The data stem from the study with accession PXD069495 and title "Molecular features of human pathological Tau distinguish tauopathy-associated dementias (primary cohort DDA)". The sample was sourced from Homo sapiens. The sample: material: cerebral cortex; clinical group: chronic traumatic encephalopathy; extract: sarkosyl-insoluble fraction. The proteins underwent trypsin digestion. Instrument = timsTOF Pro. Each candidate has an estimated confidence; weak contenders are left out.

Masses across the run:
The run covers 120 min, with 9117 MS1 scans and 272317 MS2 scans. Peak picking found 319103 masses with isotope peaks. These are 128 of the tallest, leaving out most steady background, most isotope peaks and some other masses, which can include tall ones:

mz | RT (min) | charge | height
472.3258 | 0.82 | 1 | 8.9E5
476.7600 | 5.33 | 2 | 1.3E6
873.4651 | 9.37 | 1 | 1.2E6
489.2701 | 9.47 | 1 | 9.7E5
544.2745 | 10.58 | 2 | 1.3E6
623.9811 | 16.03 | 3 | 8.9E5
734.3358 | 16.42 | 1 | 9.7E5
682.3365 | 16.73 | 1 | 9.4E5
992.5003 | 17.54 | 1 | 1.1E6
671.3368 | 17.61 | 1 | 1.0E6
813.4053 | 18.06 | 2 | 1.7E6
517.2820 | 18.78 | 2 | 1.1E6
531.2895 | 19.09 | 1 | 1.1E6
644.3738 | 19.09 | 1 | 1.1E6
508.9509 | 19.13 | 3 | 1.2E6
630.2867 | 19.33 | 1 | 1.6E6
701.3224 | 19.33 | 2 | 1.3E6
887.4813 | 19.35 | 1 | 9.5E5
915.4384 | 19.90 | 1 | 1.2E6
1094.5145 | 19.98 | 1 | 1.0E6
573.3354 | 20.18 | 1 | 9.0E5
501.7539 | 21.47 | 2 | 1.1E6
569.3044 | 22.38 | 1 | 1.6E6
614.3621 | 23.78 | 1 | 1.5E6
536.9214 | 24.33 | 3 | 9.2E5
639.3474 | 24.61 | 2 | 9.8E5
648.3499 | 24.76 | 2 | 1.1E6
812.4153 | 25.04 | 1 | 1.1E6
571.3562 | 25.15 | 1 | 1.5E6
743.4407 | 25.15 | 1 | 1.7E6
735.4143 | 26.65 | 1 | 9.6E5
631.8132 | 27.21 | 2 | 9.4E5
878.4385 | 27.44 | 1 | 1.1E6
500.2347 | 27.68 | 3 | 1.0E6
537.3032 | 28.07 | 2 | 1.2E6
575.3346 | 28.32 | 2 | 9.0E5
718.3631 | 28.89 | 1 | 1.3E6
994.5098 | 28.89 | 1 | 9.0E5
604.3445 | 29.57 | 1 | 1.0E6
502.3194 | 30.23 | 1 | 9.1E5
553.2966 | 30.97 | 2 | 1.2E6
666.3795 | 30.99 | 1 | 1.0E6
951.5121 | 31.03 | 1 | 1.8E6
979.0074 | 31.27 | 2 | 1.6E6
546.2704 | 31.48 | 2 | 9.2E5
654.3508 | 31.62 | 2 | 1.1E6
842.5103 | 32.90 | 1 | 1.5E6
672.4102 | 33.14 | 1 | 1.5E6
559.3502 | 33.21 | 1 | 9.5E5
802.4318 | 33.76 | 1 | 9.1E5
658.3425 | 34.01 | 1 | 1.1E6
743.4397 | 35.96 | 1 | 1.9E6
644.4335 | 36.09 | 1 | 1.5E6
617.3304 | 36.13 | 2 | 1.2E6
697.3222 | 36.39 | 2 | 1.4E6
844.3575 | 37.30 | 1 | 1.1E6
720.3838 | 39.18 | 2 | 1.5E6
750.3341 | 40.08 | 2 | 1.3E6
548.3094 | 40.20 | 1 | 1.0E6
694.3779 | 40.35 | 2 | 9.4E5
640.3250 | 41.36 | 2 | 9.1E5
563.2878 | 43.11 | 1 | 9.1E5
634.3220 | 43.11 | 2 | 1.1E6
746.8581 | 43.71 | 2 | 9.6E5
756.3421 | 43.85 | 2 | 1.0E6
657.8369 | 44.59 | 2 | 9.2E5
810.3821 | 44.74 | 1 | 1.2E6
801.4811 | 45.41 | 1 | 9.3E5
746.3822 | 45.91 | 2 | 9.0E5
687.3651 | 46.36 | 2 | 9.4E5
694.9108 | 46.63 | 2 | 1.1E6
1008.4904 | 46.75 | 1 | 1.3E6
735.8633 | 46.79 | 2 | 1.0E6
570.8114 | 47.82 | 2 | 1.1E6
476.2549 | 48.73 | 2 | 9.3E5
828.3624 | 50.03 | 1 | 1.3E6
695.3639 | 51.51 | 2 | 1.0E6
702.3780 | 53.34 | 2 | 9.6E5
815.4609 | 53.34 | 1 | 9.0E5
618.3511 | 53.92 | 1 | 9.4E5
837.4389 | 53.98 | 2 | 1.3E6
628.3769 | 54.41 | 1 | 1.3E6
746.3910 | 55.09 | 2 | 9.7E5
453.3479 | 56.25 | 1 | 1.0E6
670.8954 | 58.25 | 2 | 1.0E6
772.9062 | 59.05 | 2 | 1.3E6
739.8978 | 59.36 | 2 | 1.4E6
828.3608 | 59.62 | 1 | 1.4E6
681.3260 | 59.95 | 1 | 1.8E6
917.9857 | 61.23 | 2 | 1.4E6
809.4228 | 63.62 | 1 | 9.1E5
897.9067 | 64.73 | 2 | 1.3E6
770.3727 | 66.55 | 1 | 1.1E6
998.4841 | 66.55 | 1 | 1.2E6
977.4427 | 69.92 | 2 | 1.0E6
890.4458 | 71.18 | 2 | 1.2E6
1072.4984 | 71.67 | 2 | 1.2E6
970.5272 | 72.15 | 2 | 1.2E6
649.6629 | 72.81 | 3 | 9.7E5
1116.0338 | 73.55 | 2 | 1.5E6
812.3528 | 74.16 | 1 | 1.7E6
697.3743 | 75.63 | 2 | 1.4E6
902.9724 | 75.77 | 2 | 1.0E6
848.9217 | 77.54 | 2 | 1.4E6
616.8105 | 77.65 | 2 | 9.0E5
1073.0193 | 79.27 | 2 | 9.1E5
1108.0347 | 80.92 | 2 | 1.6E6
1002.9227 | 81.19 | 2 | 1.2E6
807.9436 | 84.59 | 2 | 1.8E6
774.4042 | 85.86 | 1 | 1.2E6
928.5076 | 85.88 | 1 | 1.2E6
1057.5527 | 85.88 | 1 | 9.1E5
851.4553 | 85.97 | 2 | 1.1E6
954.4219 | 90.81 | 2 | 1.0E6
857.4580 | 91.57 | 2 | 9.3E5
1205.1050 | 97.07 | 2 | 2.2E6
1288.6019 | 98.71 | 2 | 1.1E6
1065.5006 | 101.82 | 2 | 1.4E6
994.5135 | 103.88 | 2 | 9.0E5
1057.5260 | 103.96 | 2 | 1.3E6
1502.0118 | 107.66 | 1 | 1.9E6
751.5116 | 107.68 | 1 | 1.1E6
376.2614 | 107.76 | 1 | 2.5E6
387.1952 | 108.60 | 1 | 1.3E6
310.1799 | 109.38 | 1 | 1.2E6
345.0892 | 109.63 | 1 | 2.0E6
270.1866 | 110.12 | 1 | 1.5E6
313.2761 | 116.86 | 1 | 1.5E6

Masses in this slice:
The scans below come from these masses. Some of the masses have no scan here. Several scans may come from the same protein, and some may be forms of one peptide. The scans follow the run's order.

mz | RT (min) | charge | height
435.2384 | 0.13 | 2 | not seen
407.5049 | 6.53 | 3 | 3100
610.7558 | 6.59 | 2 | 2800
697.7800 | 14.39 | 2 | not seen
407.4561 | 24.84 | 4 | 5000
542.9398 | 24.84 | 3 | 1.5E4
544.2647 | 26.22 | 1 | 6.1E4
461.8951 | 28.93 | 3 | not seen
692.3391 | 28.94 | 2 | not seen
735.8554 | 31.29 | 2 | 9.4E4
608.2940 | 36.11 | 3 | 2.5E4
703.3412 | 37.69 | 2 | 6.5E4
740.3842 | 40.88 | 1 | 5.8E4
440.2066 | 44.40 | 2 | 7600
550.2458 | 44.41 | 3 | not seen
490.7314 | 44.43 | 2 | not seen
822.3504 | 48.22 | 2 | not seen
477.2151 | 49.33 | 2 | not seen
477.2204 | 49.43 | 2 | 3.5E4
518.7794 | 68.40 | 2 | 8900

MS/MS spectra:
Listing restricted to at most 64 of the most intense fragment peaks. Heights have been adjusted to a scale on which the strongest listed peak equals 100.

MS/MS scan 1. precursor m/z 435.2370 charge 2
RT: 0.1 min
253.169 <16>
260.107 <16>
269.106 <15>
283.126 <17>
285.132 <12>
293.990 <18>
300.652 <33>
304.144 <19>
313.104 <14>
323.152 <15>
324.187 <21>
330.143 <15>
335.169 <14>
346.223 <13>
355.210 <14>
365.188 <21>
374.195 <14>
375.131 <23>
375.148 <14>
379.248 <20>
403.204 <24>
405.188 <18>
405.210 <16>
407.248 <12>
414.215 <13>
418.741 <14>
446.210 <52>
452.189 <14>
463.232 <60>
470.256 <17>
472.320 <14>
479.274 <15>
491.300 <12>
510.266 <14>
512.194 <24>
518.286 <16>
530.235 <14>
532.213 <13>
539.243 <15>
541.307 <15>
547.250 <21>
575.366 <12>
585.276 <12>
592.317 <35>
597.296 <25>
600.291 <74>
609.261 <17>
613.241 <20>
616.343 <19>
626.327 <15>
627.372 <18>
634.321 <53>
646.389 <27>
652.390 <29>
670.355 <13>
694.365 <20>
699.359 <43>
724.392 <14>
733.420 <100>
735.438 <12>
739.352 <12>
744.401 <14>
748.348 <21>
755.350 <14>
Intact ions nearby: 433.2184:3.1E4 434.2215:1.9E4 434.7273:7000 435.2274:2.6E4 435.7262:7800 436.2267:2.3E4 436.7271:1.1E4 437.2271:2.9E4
First choice: GLVHQGMK (prob. 0.98)
Protein: Protein kinase C gamma type (PRKCG, P05129)
Annotation:
600.291,y5
463.232,y4
446.210,y4-NH3
699.359,y6
592.317,b6
300.652,y5(2+)
379.248,a4
335.169,y3
407.248,b4

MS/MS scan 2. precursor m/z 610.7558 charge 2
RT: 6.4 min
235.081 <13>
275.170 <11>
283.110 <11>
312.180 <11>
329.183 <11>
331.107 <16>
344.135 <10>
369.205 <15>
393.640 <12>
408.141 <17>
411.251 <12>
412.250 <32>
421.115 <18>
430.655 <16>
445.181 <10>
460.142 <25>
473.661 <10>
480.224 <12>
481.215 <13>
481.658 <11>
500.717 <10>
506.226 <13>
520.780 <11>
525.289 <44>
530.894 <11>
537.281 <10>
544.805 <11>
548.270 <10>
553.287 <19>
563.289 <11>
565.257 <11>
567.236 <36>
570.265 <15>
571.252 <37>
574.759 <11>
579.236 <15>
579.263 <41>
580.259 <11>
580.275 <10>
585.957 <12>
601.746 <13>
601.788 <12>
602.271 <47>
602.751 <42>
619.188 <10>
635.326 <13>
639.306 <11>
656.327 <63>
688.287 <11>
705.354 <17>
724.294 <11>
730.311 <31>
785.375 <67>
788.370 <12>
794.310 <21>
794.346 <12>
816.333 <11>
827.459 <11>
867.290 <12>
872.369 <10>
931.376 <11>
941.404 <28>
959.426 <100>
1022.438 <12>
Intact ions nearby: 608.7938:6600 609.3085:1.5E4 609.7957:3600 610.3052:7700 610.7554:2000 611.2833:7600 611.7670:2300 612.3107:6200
First choice: SC(pam)C(pam)EMNVHR (prob. 0.99)
Protein: Protein kinase C gamma type (PRKCG, P05129)
Annotation:
959.426,y7
785.375,y6
656.327,y5
525.289,y4
567.236,y8(2+)
941.404,y7-H2O
408.141,a3
601.746,precursor-H2O(2+)
411.251,y3
639.306,y5-NH3
312.180,y2

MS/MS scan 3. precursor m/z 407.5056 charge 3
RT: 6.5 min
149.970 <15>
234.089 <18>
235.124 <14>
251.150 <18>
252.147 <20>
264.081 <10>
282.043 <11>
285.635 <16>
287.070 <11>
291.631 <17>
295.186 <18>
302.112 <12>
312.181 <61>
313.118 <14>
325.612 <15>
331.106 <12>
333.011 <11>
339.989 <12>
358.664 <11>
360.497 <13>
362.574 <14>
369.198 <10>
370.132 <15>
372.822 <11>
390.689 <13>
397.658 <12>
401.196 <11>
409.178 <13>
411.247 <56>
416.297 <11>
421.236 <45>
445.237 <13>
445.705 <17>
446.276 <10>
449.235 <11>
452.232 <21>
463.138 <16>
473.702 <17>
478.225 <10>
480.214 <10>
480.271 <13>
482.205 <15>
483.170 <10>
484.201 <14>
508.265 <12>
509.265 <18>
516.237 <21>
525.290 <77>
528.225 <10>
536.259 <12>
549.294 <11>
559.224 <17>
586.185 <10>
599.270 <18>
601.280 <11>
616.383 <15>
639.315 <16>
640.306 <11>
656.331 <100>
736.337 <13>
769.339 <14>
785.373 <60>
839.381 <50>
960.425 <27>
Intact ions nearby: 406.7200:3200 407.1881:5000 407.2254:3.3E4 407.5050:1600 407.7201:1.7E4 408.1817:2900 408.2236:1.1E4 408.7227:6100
The same neutral mass as scan 2, at another charge and at about the same time. Shared peaks include that scan's y2, y3, y4, y5 and y6.
First choice: SC(pam)C(pam)EMNVHR (prob. 0.99)
Protein: Protein kinase C gamma type (PRKCG, P05129)
Annotation:
656.331,y5
525.290,y4
312.181,y2
785.373,y6
411.247,y3
234.089,a2
508.265,y4-NH3
480.214,y7(2+)

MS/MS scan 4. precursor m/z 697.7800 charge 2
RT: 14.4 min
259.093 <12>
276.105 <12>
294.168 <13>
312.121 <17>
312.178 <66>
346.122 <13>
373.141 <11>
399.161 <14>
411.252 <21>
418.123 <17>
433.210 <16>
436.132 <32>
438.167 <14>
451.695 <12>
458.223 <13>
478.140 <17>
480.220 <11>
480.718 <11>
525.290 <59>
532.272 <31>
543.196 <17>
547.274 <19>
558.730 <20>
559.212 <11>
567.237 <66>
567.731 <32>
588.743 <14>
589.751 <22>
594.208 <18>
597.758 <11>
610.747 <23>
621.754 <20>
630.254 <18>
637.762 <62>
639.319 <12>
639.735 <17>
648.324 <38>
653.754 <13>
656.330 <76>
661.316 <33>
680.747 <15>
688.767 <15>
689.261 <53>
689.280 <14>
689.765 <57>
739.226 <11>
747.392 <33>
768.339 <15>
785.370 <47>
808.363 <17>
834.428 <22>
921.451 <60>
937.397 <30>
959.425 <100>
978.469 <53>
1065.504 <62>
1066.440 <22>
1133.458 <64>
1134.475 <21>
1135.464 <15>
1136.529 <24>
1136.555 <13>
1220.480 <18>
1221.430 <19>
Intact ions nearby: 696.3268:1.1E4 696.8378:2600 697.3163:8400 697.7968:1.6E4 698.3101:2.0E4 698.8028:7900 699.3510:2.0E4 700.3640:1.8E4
Compared with scan 2, the neutral mass is about 174.05 Da heavier. Shared peaks include scan 2's y2, y3, y4, y5, y6, y7 and y8(2+).
First choice: C(pam)SC(pam)C(pam)EMNVHR (prob. 0.99)
Protein: Protein kinase C gamma type (PRKCG, P05129)
Annotation:
959.425,y7
656.330,y5
312.178,y2
567.237,y8(2+)
1133.458,y8
525.290,y4
689.765,precursor-NH3(2+) iso1
689.261,precursor-NH3(2+)
785.370,y6
436.132,b3
610.747,y9(2+)
411.252,y3
558.730,y8-NH3(2+)
1220.480,y9
418.123,b3-H2O
478.140,C(pam)C(pam)E internal
768.339,y6-NH3
688.767,precursor-H2O(2+)
294.168,y2-H2O
480.718,y7(2+) iso1
480.220,y7(2+)
739.226,b5
Likely also present: EEASGSSVTAEEAK (2+), giving b2 259.093, y5 547.274, y6 648.324, y7 747.392, y9 921.451, y10 978.469, y11 1065.504

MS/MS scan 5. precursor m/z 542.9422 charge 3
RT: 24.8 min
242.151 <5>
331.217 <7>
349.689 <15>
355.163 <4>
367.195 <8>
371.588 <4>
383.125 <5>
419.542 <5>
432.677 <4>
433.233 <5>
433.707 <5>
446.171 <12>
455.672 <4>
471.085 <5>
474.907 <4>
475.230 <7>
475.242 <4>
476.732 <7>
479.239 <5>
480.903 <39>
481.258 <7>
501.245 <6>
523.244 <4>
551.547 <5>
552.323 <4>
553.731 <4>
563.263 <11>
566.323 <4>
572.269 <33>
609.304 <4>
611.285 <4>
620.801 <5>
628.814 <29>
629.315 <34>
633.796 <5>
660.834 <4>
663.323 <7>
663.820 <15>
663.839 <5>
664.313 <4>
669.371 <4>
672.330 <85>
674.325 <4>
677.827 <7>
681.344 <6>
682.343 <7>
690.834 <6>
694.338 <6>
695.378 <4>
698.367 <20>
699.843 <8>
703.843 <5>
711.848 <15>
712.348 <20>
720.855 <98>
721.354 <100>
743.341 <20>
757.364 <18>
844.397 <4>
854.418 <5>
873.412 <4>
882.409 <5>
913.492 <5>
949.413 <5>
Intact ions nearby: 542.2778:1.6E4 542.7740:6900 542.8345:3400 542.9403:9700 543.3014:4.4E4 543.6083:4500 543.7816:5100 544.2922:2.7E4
First choice: SVPSLC(pam)GVDHTERR (prob. 0.90)
Protein: Protein kinase C gamma type (PRKCG, P05129)
Annotation:
721.354,y12(2+) iso1
720.855,y12(2+)
672.330,y11(2+)
480.903,y12(3+)
629.315,y10(2+) iso1
572.269,y9(2+)
628.814,y10(2+)
712.348,y12-NH3(2+)
698.367,y5
663.820,y11-NH3(2+)
349.689,y5(2+)
711.848,y12-H2O(2+)
446.171,C(pam)GVD internal
563.263,y9-H2O(2+)
663.323,y11-H2O(2+)
331.217,y2
476.732,y8-NH3(2+)
681.344,y5-NH3

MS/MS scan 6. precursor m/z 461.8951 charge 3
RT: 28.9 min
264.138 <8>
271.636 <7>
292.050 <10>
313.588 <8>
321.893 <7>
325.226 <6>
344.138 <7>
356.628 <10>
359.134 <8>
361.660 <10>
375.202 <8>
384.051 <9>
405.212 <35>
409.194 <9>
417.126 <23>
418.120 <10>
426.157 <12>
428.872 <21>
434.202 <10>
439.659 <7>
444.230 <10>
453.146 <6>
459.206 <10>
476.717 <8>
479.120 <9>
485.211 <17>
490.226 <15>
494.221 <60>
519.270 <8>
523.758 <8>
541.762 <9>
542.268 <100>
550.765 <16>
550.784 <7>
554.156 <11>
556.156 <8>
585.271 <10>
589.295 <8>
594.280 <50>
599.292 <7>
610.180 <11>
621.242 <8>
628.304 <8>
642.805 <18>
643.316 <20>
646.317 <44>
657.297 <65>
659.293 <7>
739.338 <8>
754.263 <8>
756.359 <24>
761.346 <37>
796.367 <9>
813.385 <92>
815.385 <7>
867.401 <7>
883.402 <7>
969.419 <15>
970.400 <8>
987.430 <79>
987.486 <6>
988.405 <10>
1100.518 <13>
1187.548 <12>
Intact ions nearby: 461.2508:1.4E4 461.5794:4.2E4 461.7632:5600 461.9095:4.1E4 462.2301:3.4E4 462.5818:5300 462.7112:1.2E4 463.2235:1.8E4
First choice: VPSLC(pam)GVDHTER (prob. 0.99)
Protein: Protein kinase C gamma type (PRKCG, P05129)
Annotation:
542.268,y4
813.385,y7
987.430,y8
657.297,y5
494.221,y8(2+)
594.280,y10(2+)
405.212,y3
756.359,y6
428.872,y11(3+)
642.805,y11(2+)
485.211,y8-H2O(2+)
550.765,y9(2+)
969.419,y8-H2O
1100.518,y9
1187.548,y10
444.230,LC(pam)GV internal
585.271,y10-H2O(2+)
796.367,y7-NH3
541.762,y9-H2O(2+)
628.304,b6
970.400,y8-NH3
739.338,y6-NH3
271.636,y4(2+)

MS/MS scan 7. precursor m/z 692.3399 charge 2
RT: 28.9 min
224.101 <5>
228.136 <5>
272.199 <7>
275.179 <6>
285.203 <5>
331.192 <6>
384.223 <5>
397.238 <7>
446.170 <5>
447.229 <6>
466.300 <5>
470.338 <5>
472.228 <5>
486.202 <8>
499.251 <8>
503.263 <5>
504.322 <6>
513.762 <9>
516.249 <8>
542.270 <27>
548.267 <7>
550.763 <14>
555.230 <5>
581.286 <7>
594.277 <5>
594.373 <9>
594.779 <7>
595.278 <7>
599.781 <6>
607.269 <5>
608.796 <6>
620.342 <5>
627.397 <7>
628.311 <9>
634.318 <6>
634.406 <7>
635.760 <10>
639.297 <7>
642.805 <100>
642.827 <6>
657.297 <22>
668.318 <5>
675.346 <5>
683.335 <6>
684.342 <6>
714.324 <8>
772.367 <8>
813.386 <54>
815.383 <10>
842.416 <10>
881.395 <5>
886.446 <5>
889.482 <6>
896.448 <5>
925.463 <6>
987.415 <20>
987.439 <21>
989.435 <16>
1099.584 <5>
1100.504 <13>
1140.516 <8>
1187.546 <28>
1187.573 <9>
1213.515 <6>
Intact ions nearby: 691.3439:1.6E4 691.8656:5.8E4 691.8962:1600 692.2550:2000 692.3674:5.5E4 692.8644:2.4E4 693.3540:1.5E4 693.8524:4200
The same neutral mass as scan 6, in a different charge state and at about the same time. Recurring here: that scan's y5, y7, y8, y9, y9(2+), y10, y10(2+) and y11(2+).
First choice: VPSLC(pam)GVDHTER (prob. 0.99)
Protein: Protein kinase C gamma type (PRKCG, P05129)
Annotation:
642.805,y11(2+)
813.386,y7
1187.546,y10
542.270,y4
657.297,y5
987.439,y8
550.763,y9(2+)
1100.504,y9
842.416,b8
628.311,b6
639.297,y5-H2O
595.278,y10(2+) iso2
397.238,b4
594.779,y10(2+) iso1
683.335,precursor-H2O(2+)
594.277,y10(2+)
446.170,C(pam)GVD internal

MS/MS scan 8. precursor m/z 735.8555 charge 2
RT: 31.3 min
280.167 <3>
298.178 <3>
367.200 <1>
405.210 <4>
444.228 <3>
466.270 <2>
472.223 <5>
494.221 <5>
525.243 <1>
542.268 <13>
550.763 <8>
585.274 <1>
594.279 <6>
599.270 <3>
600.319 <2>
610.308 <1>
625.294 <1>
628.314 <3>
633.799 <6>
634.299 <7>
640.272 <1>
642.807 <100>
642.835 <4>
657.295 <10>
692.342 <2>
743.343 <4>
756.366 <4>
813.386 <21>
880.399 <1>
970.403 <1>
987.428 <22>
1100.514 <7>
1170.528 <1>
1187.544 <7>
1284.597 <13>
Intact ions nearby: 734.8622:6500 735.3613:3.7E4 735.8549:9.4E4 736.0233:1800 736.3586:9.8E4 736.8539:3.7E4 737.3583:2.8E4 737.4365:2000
Compared with scan 7, the neutral mass is about 87.03 Da heavier. Recurring here: that scan's y5, y7, y8, y9, y9(2+), y10, y10(2+) and y11(2+).
First choice: SVPSLC(pam)GVDHTER (prob. 0.99)
Protein: Protein kinase C gamma type (PRKCG, P05129)
Annotation:
642.807,y11(2+)
987.428,y8
813.386,y7
542.268,y4
1284.597,y11
657.295,y5
550.763,y9(2+)
1187.544,y10
1100.514,y9
634.299,y11-NH3(2+)
594.279,y10(2+)
633.799,y11-H2O(2+)
494.221,y8(2+)
472.223,PSLC(pam) internal
756.366,y6
405.210,y3
280.167,PSL-H2O internal
444.228,LC(pam)GV internal
628.314,PSLC(pam)GV internal
298.178,PSL internal
692.342,y12(2+)
466.270,b5-H2O
585.274,y10-H2O(2+)
525.243,y4-NH3
1170.528,y10-NH3
640.272,y5-NH3
970.403,y8-NH3

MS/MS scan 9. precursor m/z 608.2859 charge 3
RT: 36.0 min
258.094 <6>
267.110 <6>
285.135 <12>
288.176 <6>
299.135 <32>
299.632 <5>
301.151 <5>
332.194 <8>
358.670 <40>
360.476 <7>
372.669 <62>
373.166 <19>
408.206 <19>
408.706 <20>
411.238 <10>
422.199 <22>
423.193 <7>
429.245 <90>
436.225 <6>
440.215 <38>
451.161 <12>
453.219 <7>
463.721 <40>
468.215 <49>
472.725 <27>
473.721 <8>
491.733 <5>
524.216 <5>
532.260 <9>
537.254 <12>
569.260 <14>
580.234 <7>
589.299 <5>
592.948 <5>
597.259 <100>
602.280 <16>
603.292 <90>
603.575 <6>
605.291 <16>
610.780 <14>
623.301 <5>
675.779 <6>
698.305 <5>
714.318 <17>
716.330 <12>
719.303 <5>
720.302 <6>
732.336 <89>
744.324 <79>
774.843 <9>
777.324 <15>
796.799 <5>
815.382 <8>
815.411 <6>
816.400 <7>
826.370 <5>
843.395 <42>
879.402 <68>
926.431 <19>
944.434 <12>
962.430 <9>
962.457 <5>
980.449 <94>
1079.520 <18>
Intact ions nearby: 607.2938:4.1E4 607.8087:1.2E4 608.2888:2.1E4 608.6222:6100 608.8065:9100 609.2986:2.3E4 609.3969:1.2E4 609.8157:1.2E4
First choice: RC(pam)HEFVTFEC(pam)PGAGK (prob. 0.99)
Protein: Protein kinase C gamma type (PRKCG, P05129)
Annotation:
597.259,b4
980.449,y9
429.245,y5
603.292,y6
732.336,y7
744.324,b5
879.402,y8
372.669,b5(2+)
468.215,b3
843.395,b6
463.721,b7-H2O(2+)
440.215,a3
299.135,b4(2+)
472.725,b7(2+)
422.199,b6(2+)
926.431,b7-H2O
1079.520,y10
714.318,y7-H2O
602.280,precursor-H2O(3+)
605.291,y11-NH3(2+)
569.260,a4
610.780,b9(2+)
716.330,a5
537.254,b8-H2O(2+)
944.434,b7
962.430,y9-H2O
774.843,b12(2+)
332.194,y4
580.234,b4-NH3
267.110,HE internal
826.370,b6-NH3

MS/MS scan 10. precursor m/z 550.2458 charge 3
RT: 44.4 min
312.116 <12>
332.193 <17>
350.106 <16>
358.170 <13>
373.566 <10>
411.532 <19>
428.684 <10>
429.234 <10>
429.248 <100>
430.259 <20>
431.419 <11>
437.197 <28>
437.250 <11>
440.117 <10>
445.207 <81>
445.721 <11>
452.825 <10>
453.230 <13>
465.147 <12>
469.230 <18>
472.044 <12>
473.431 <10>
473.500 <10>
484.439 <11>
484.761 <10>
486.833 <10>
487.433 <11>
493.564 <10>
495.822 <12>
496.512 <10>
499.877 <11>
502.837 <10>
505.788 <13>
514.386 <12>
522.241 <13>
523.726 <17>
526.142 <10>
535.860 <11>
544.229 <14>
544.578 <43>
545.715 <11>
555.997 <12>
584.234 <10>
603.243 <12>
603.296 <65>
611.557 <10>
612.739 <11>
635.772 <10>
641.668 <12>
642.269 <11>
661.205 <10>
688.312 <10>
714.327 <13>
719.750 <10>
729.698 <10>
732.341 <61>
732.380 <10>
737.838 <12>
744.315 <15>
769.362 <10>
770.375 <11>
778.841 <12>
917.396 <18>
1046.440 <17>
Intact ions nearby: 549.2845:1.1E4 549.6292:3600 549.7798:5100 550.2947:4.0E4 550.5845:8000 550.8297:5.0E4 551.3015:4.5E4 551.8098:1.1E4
First choice: C(pam)HEFVT(-h2o)FEC(pam)PGAGK (prob. 0.25) or C(pam)HE(-h2o)FVTFEC(pam)PGAGK (prob. 0.15)
Too few site-determining ions to place the modification firmly.
Protein: Protein kinase C gamma type (PRKCG, P05129), if the peptide is right
Annotation (top candidate):
429.248,y5
603.296,y6
732.341,y7
544.578,precursor-NH3(3+)
917.396,b7
523.726,b8(2+)
332.193,y4
1046.440,b8
714.327,y7-H2O
737.838,y13(2+)
312.116,b2

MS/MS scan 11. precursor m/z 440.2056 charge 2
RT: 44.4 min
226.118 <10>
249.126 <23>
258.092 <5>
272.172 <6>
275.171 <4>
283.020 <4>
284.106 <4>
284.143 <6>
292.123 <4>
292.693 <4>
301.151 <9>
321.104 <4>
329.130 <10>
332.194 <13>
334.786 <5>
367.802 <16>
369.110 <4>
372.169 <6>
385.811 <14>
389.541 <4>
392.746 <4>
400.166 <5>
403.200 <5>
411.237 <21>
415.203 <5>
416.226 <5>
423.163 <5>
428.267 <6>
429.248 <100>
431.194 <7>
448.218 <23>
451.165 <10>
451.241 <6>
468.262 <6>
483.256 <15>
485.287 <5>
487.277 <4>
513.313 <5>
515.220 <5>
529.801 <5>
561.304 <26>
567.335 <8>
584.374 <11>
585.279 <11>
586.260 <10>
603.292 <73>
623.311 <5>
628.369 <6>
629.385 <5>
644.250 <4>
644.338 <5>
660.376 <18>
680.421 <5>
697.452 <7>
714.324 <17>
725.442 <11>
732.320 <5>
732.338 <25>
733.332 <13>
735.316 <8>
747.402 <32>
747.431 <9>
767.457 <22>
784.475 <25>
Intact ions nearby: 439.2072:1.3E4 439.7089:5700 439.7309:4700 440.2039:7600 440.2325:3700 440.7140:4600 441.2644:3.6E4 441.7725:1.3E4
Relative to scan 9, this peptide measures about 943.44 Da lighter. The peaks in common include that scan's y4, y5, y6 and y7.
First choice: FEC(pam)PGAGK (prob. 0.99)
Protein: Protein kinase C gamma type (PRKCG, P05129)
Annotation:
429.248,y5
603.292,y6
732.338,y7
249.126,a2
714.324,y7-H2O
332.194,y4
451.165,b3
329.130,C(pam)PG internal
226.118,PGA internal
586.260,y6-NH3
400.166,C(pam)PGA internal
275.171,y3

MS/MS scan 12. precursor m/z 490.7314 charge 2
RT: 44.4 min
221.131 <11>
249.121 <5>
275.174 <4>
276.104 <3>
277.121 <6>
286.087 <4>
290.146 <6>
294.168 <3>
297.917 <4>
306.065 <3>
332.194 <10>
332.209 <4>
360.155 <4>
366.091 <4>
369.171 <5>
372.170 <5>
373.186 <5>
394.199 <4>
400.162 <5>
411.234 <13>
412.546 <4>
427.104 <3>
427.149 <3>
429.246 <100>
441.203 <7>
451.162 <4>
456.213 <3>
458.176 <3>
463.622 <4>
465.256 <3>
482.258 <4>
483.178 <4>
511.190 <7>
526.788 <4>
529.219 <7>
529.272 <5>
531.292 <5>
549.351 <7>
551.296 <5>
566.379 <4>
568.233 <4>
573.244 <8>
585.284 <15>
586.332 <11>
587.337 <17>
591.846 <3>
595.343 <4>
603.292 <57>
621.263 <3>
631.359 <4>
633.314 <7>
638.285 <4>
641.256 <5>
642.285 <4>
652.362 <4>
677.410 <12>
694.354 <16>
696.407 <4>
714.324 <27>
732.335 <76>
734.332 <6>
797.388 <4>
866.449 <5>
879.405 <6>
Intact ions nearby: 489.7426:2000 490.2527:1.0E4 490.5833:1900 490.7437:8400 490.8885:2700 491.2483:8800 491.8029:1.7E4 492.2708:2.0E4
Against scan 11, the neutral mass is about 101.05 Da heavier. Recurring here: that scan's y3, y4, y5, y6 and y7.
First choice: TFEC(pam)PGAGK (prob. 0.99)
Protein: Protein kinase C gamma type (PRKCG, P05129)
Annotation:
429.246,y5
732.335,y7
603.292,y6
714.324,y7-H2O
221.131,a2
332.194,y4
879.405,y8
277.121,FE internal
249.121,b2
400.162,C(pam)PGA internal
275.174,y3
360.155,b3-H2O
451.162,FEC(pam) internal

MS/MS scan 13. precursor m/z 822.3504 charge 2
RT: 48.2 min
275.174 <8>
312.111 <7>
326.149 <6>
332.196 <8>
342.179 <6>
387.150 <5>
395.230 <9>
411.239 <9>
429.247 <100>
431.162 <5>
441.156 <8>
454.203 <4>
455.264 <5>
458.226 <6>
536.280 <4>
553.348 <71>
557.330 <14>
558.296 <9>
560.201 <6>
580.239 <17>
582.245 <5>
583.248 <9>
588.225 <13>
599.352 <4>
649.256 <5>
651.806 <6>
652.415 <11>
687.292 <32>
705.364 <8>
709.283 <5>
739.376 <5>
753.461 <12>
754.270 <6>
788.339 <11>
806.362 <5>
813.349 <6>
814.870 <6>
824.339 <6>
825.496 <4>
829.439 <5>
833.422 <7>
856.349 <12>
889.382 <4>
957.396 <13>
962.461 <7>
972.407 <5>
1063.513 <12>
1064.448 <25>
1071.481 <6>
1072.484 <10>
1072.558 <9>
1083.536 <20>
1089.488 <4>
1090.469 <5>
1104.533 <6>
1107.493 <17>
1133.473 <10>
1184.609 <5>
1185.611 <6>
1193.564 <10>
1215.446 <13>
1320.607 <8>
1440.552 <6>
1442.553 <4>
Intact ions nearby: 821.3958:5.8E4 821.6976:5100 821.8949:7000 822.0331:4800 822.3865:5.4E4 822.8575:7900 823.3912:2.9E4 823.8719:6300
Against scan 12, this peptide measures about 663.24 Da heavier. The peaks in common include that scan's y3, y4 and y5.
First choice: C(pam)HEFVTFEC(triox)PGAGK (prob. 0.90)
Protein: Protein kinase C gamma type (PRKCG, P05129)
Annotation:
429.247,y5
687.292,b5
1064.448,b8
580.239,y6
1215.446,b9
957.396,y9
588.225,b4
856.349,y8
788.339,b6
332.196,y4
275.174,y3
441.156,b3
312.111,b2
1440.552,b12
813.349,precursor-H2O(2+)
709.283,y7

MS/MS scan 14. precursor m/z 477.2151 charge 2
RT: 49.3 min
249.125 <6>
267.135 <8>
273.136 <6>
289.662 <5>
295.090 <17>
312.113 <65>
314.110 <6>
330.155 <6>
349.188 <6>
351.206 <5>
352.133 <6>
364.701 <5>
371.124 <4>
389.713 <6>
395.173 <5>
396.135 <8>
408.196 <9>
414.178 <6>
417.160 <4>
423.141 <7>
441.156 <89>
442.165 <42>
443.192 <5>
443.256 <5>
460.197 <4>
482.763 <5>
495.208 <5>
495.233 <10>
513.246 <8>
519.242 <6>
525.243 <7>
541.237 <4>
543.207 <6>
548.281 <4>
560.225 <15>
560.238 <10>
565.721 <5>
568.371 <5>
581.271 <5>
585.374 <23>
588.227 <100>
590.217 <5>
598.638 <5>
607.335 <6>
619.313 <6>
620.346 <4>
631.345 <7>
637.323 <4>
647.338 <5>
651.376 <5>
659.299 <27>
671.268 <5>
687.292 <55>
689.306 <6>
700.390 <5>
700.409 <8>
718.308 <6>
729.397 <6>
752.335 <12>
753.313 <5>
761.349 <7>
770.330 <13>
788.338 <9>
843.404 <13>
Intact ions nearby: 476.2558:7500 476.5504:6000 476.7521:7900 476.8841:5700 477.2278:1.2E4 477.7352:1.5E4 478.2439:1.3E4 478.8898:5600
Compared with scan 13, the neutral mass is about 690.27 Da lighter. Recurring here: that scan's b2, b3, b4, b5 and b6.
First choice: C(pam)HEFVTF (prob. 0.95)
Protein: Protein kinase C gamma type (PRKCG, P05129) (or a close relative)
Annotation:
588.227,b4
441.156,b3
312.113,b2
687.292,b5
659.299,a5
770.330,b6-H2O
788.338,b6
267.135,y2
513.246,HEFV internal
423.141,b3-H2O
414.178,HEF internal
249.125,y2-H2O

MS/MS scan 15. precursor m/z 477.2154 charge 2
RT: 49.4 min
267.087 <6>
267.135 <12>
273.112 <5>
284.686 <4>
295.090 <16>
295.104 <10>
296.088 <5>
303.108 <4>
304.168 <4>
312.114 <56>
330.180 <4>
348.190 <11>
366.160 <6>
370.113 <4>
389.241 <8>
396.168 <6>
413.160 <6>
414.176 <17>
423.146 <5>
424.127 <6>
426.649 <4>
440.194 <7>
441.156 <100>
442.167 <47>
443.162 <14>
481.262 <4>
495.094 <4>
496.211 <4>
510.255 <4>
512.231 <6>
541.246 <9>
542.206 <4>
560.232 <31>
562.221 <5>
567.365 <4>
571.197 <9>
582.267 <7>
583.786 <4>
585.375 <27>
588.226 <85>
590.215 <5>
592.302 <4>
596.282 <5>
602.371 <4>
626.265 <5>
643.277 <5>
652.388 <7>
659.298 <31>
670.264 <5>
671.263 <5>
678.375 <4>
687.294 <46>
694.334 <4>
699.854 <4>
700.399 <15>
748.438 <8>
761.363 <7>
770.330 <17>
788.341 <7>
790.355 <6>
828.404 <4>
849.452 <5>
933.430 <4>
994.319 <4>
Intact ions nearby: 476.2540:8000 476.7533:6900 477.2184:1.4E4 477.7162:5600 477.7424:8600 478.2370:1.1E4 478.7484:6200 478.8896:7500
Same precursor as scan 14 and at about the same time. The peaks in common include that scan's b2, b3, b4, b5, b6 and y2.
First choice: C(pam)HEFVTF (prob. 0.98)
Protein: Protein kinase C gamma type (PRKCG, P05129) (or a close relative)
Annotation:
441.156,b3
588.226,b4
312.114,b2
687.294,b5
560.232,a4
659.298,a5
770.330,b6-H2O
414.176,HEF internal
267.135,y2
348.190,y3-H2O
761.363,y6-H2O
788.341,b6
413.160,a3
396.168,HEF-H2O internal
423.146,b3-H2O

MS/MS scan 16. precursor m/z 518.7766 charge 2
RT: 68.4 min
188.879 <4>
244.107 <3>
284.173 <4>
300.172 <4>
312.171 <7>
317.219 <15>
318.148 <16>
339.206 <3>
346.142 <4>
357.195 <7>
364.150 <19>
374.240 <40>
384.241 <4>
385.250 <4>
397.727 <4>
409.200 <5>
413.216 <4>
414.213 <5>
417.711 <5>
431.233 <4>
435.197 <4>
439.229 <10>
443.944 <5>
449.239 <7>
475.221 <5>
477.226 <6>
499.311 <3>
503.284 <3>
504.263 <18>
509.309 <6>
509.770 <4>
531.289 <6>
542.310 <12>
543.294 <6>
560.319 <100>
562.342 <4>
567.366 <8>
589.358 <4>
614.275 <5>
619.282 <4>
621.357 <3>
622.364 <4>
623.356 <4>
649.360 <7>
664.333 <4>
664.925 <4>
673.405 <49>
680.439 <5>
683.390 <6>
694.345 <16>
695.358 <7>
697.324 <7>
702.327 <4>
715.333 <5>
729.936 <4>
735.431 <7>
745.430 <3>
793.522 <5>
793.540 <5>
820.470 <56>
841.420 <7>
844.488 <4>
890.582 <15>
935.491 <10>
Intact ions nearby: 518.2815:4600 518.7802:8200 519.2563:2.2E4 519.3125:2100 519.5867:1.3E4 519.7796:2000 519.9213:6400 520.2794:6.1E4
First choice: TDFIWGIGK (prob. 0.99)
Protein: Protein kinase C gamma type (PRKCG, P05129)
Annotation:
560.319,y5
820.470,y7
673.405,y6
374.240,y4
364.150,b3
504.263,FIWG internal
317.219,y3
935.491,y8
543.294,y5-NH3
414.213,WGIG internal
509.770,precursor-H2O(2+)
300.172,IW internal
346.142,b3-H2O
702.327,b6-H2O
244.107,WG internal

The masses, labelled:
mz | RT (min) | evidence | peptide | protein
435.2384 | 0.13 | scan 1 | GLVHQGMK | PRKCG
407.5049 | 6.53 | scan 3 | SC(pam)C(pam)EMNVHR | PRKCG
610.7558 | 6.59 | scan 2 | SC(pam)C(pam)EMNVHR | PRKCG
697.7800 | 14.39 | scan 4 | C(pam)SC(pam)C(pam)EMNVHR | PRKCG
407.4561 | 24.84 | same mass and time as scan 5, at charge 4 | SVPSLC(pam)GVDHTERR | PRKCG
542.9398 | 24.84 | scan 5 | SVPSLC(pam)GVDHTERR | PRKCG
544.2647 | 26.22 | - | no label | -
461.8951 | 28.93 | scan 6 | VPSLC(pam)GVDHTER | PRKCG
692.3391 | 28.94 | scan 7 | VPSLC(pam)GVDHTER | PRKCG
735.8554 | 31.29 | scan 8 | SVPSLC(pam)GVDHTER | PRKCG
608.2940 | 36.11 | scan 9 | RC(pam)HEFVTFEC(pam)PGAGK | PRKCG
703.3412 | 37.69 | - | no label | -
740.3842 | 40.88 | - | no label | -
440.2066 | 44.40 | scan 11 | FEC(pam)PGAGK | PRKCG
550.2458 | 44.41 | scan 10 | C(pam)HEFVT(-h2o)FEC(pam)PGAGK (only a guess) | PRKCG, if the peptide is right
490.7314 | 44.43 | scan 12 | TFEC(pam)PGAGK | PRKCG
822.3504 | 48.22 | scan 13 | C(pam)HEFVTFEC(triox)PGAGK | PRKCG
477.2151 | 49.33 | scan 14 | C(pam)HEFVTF | PRKCG (or a close relative)
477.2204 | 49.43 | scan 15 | C(pam)HEFVTF | PRKCG (or a close relative)
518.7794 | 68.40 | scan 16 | TDFIWGIGK | PRKCG

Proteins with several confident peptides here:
- Scans 1, 2, 3, 4, 5, 6, 7, 8, 9, 11, 12, 13, 14, 15 and 16: 12 peptides of Protein kinase C gamma type (PRKCG, P05129). These scans cover residues 53-61, 76-90, 123-140 and 145-158 of its 697 residues. 1 of the peptides could also come from a close relative. Scan 10 may belong here too.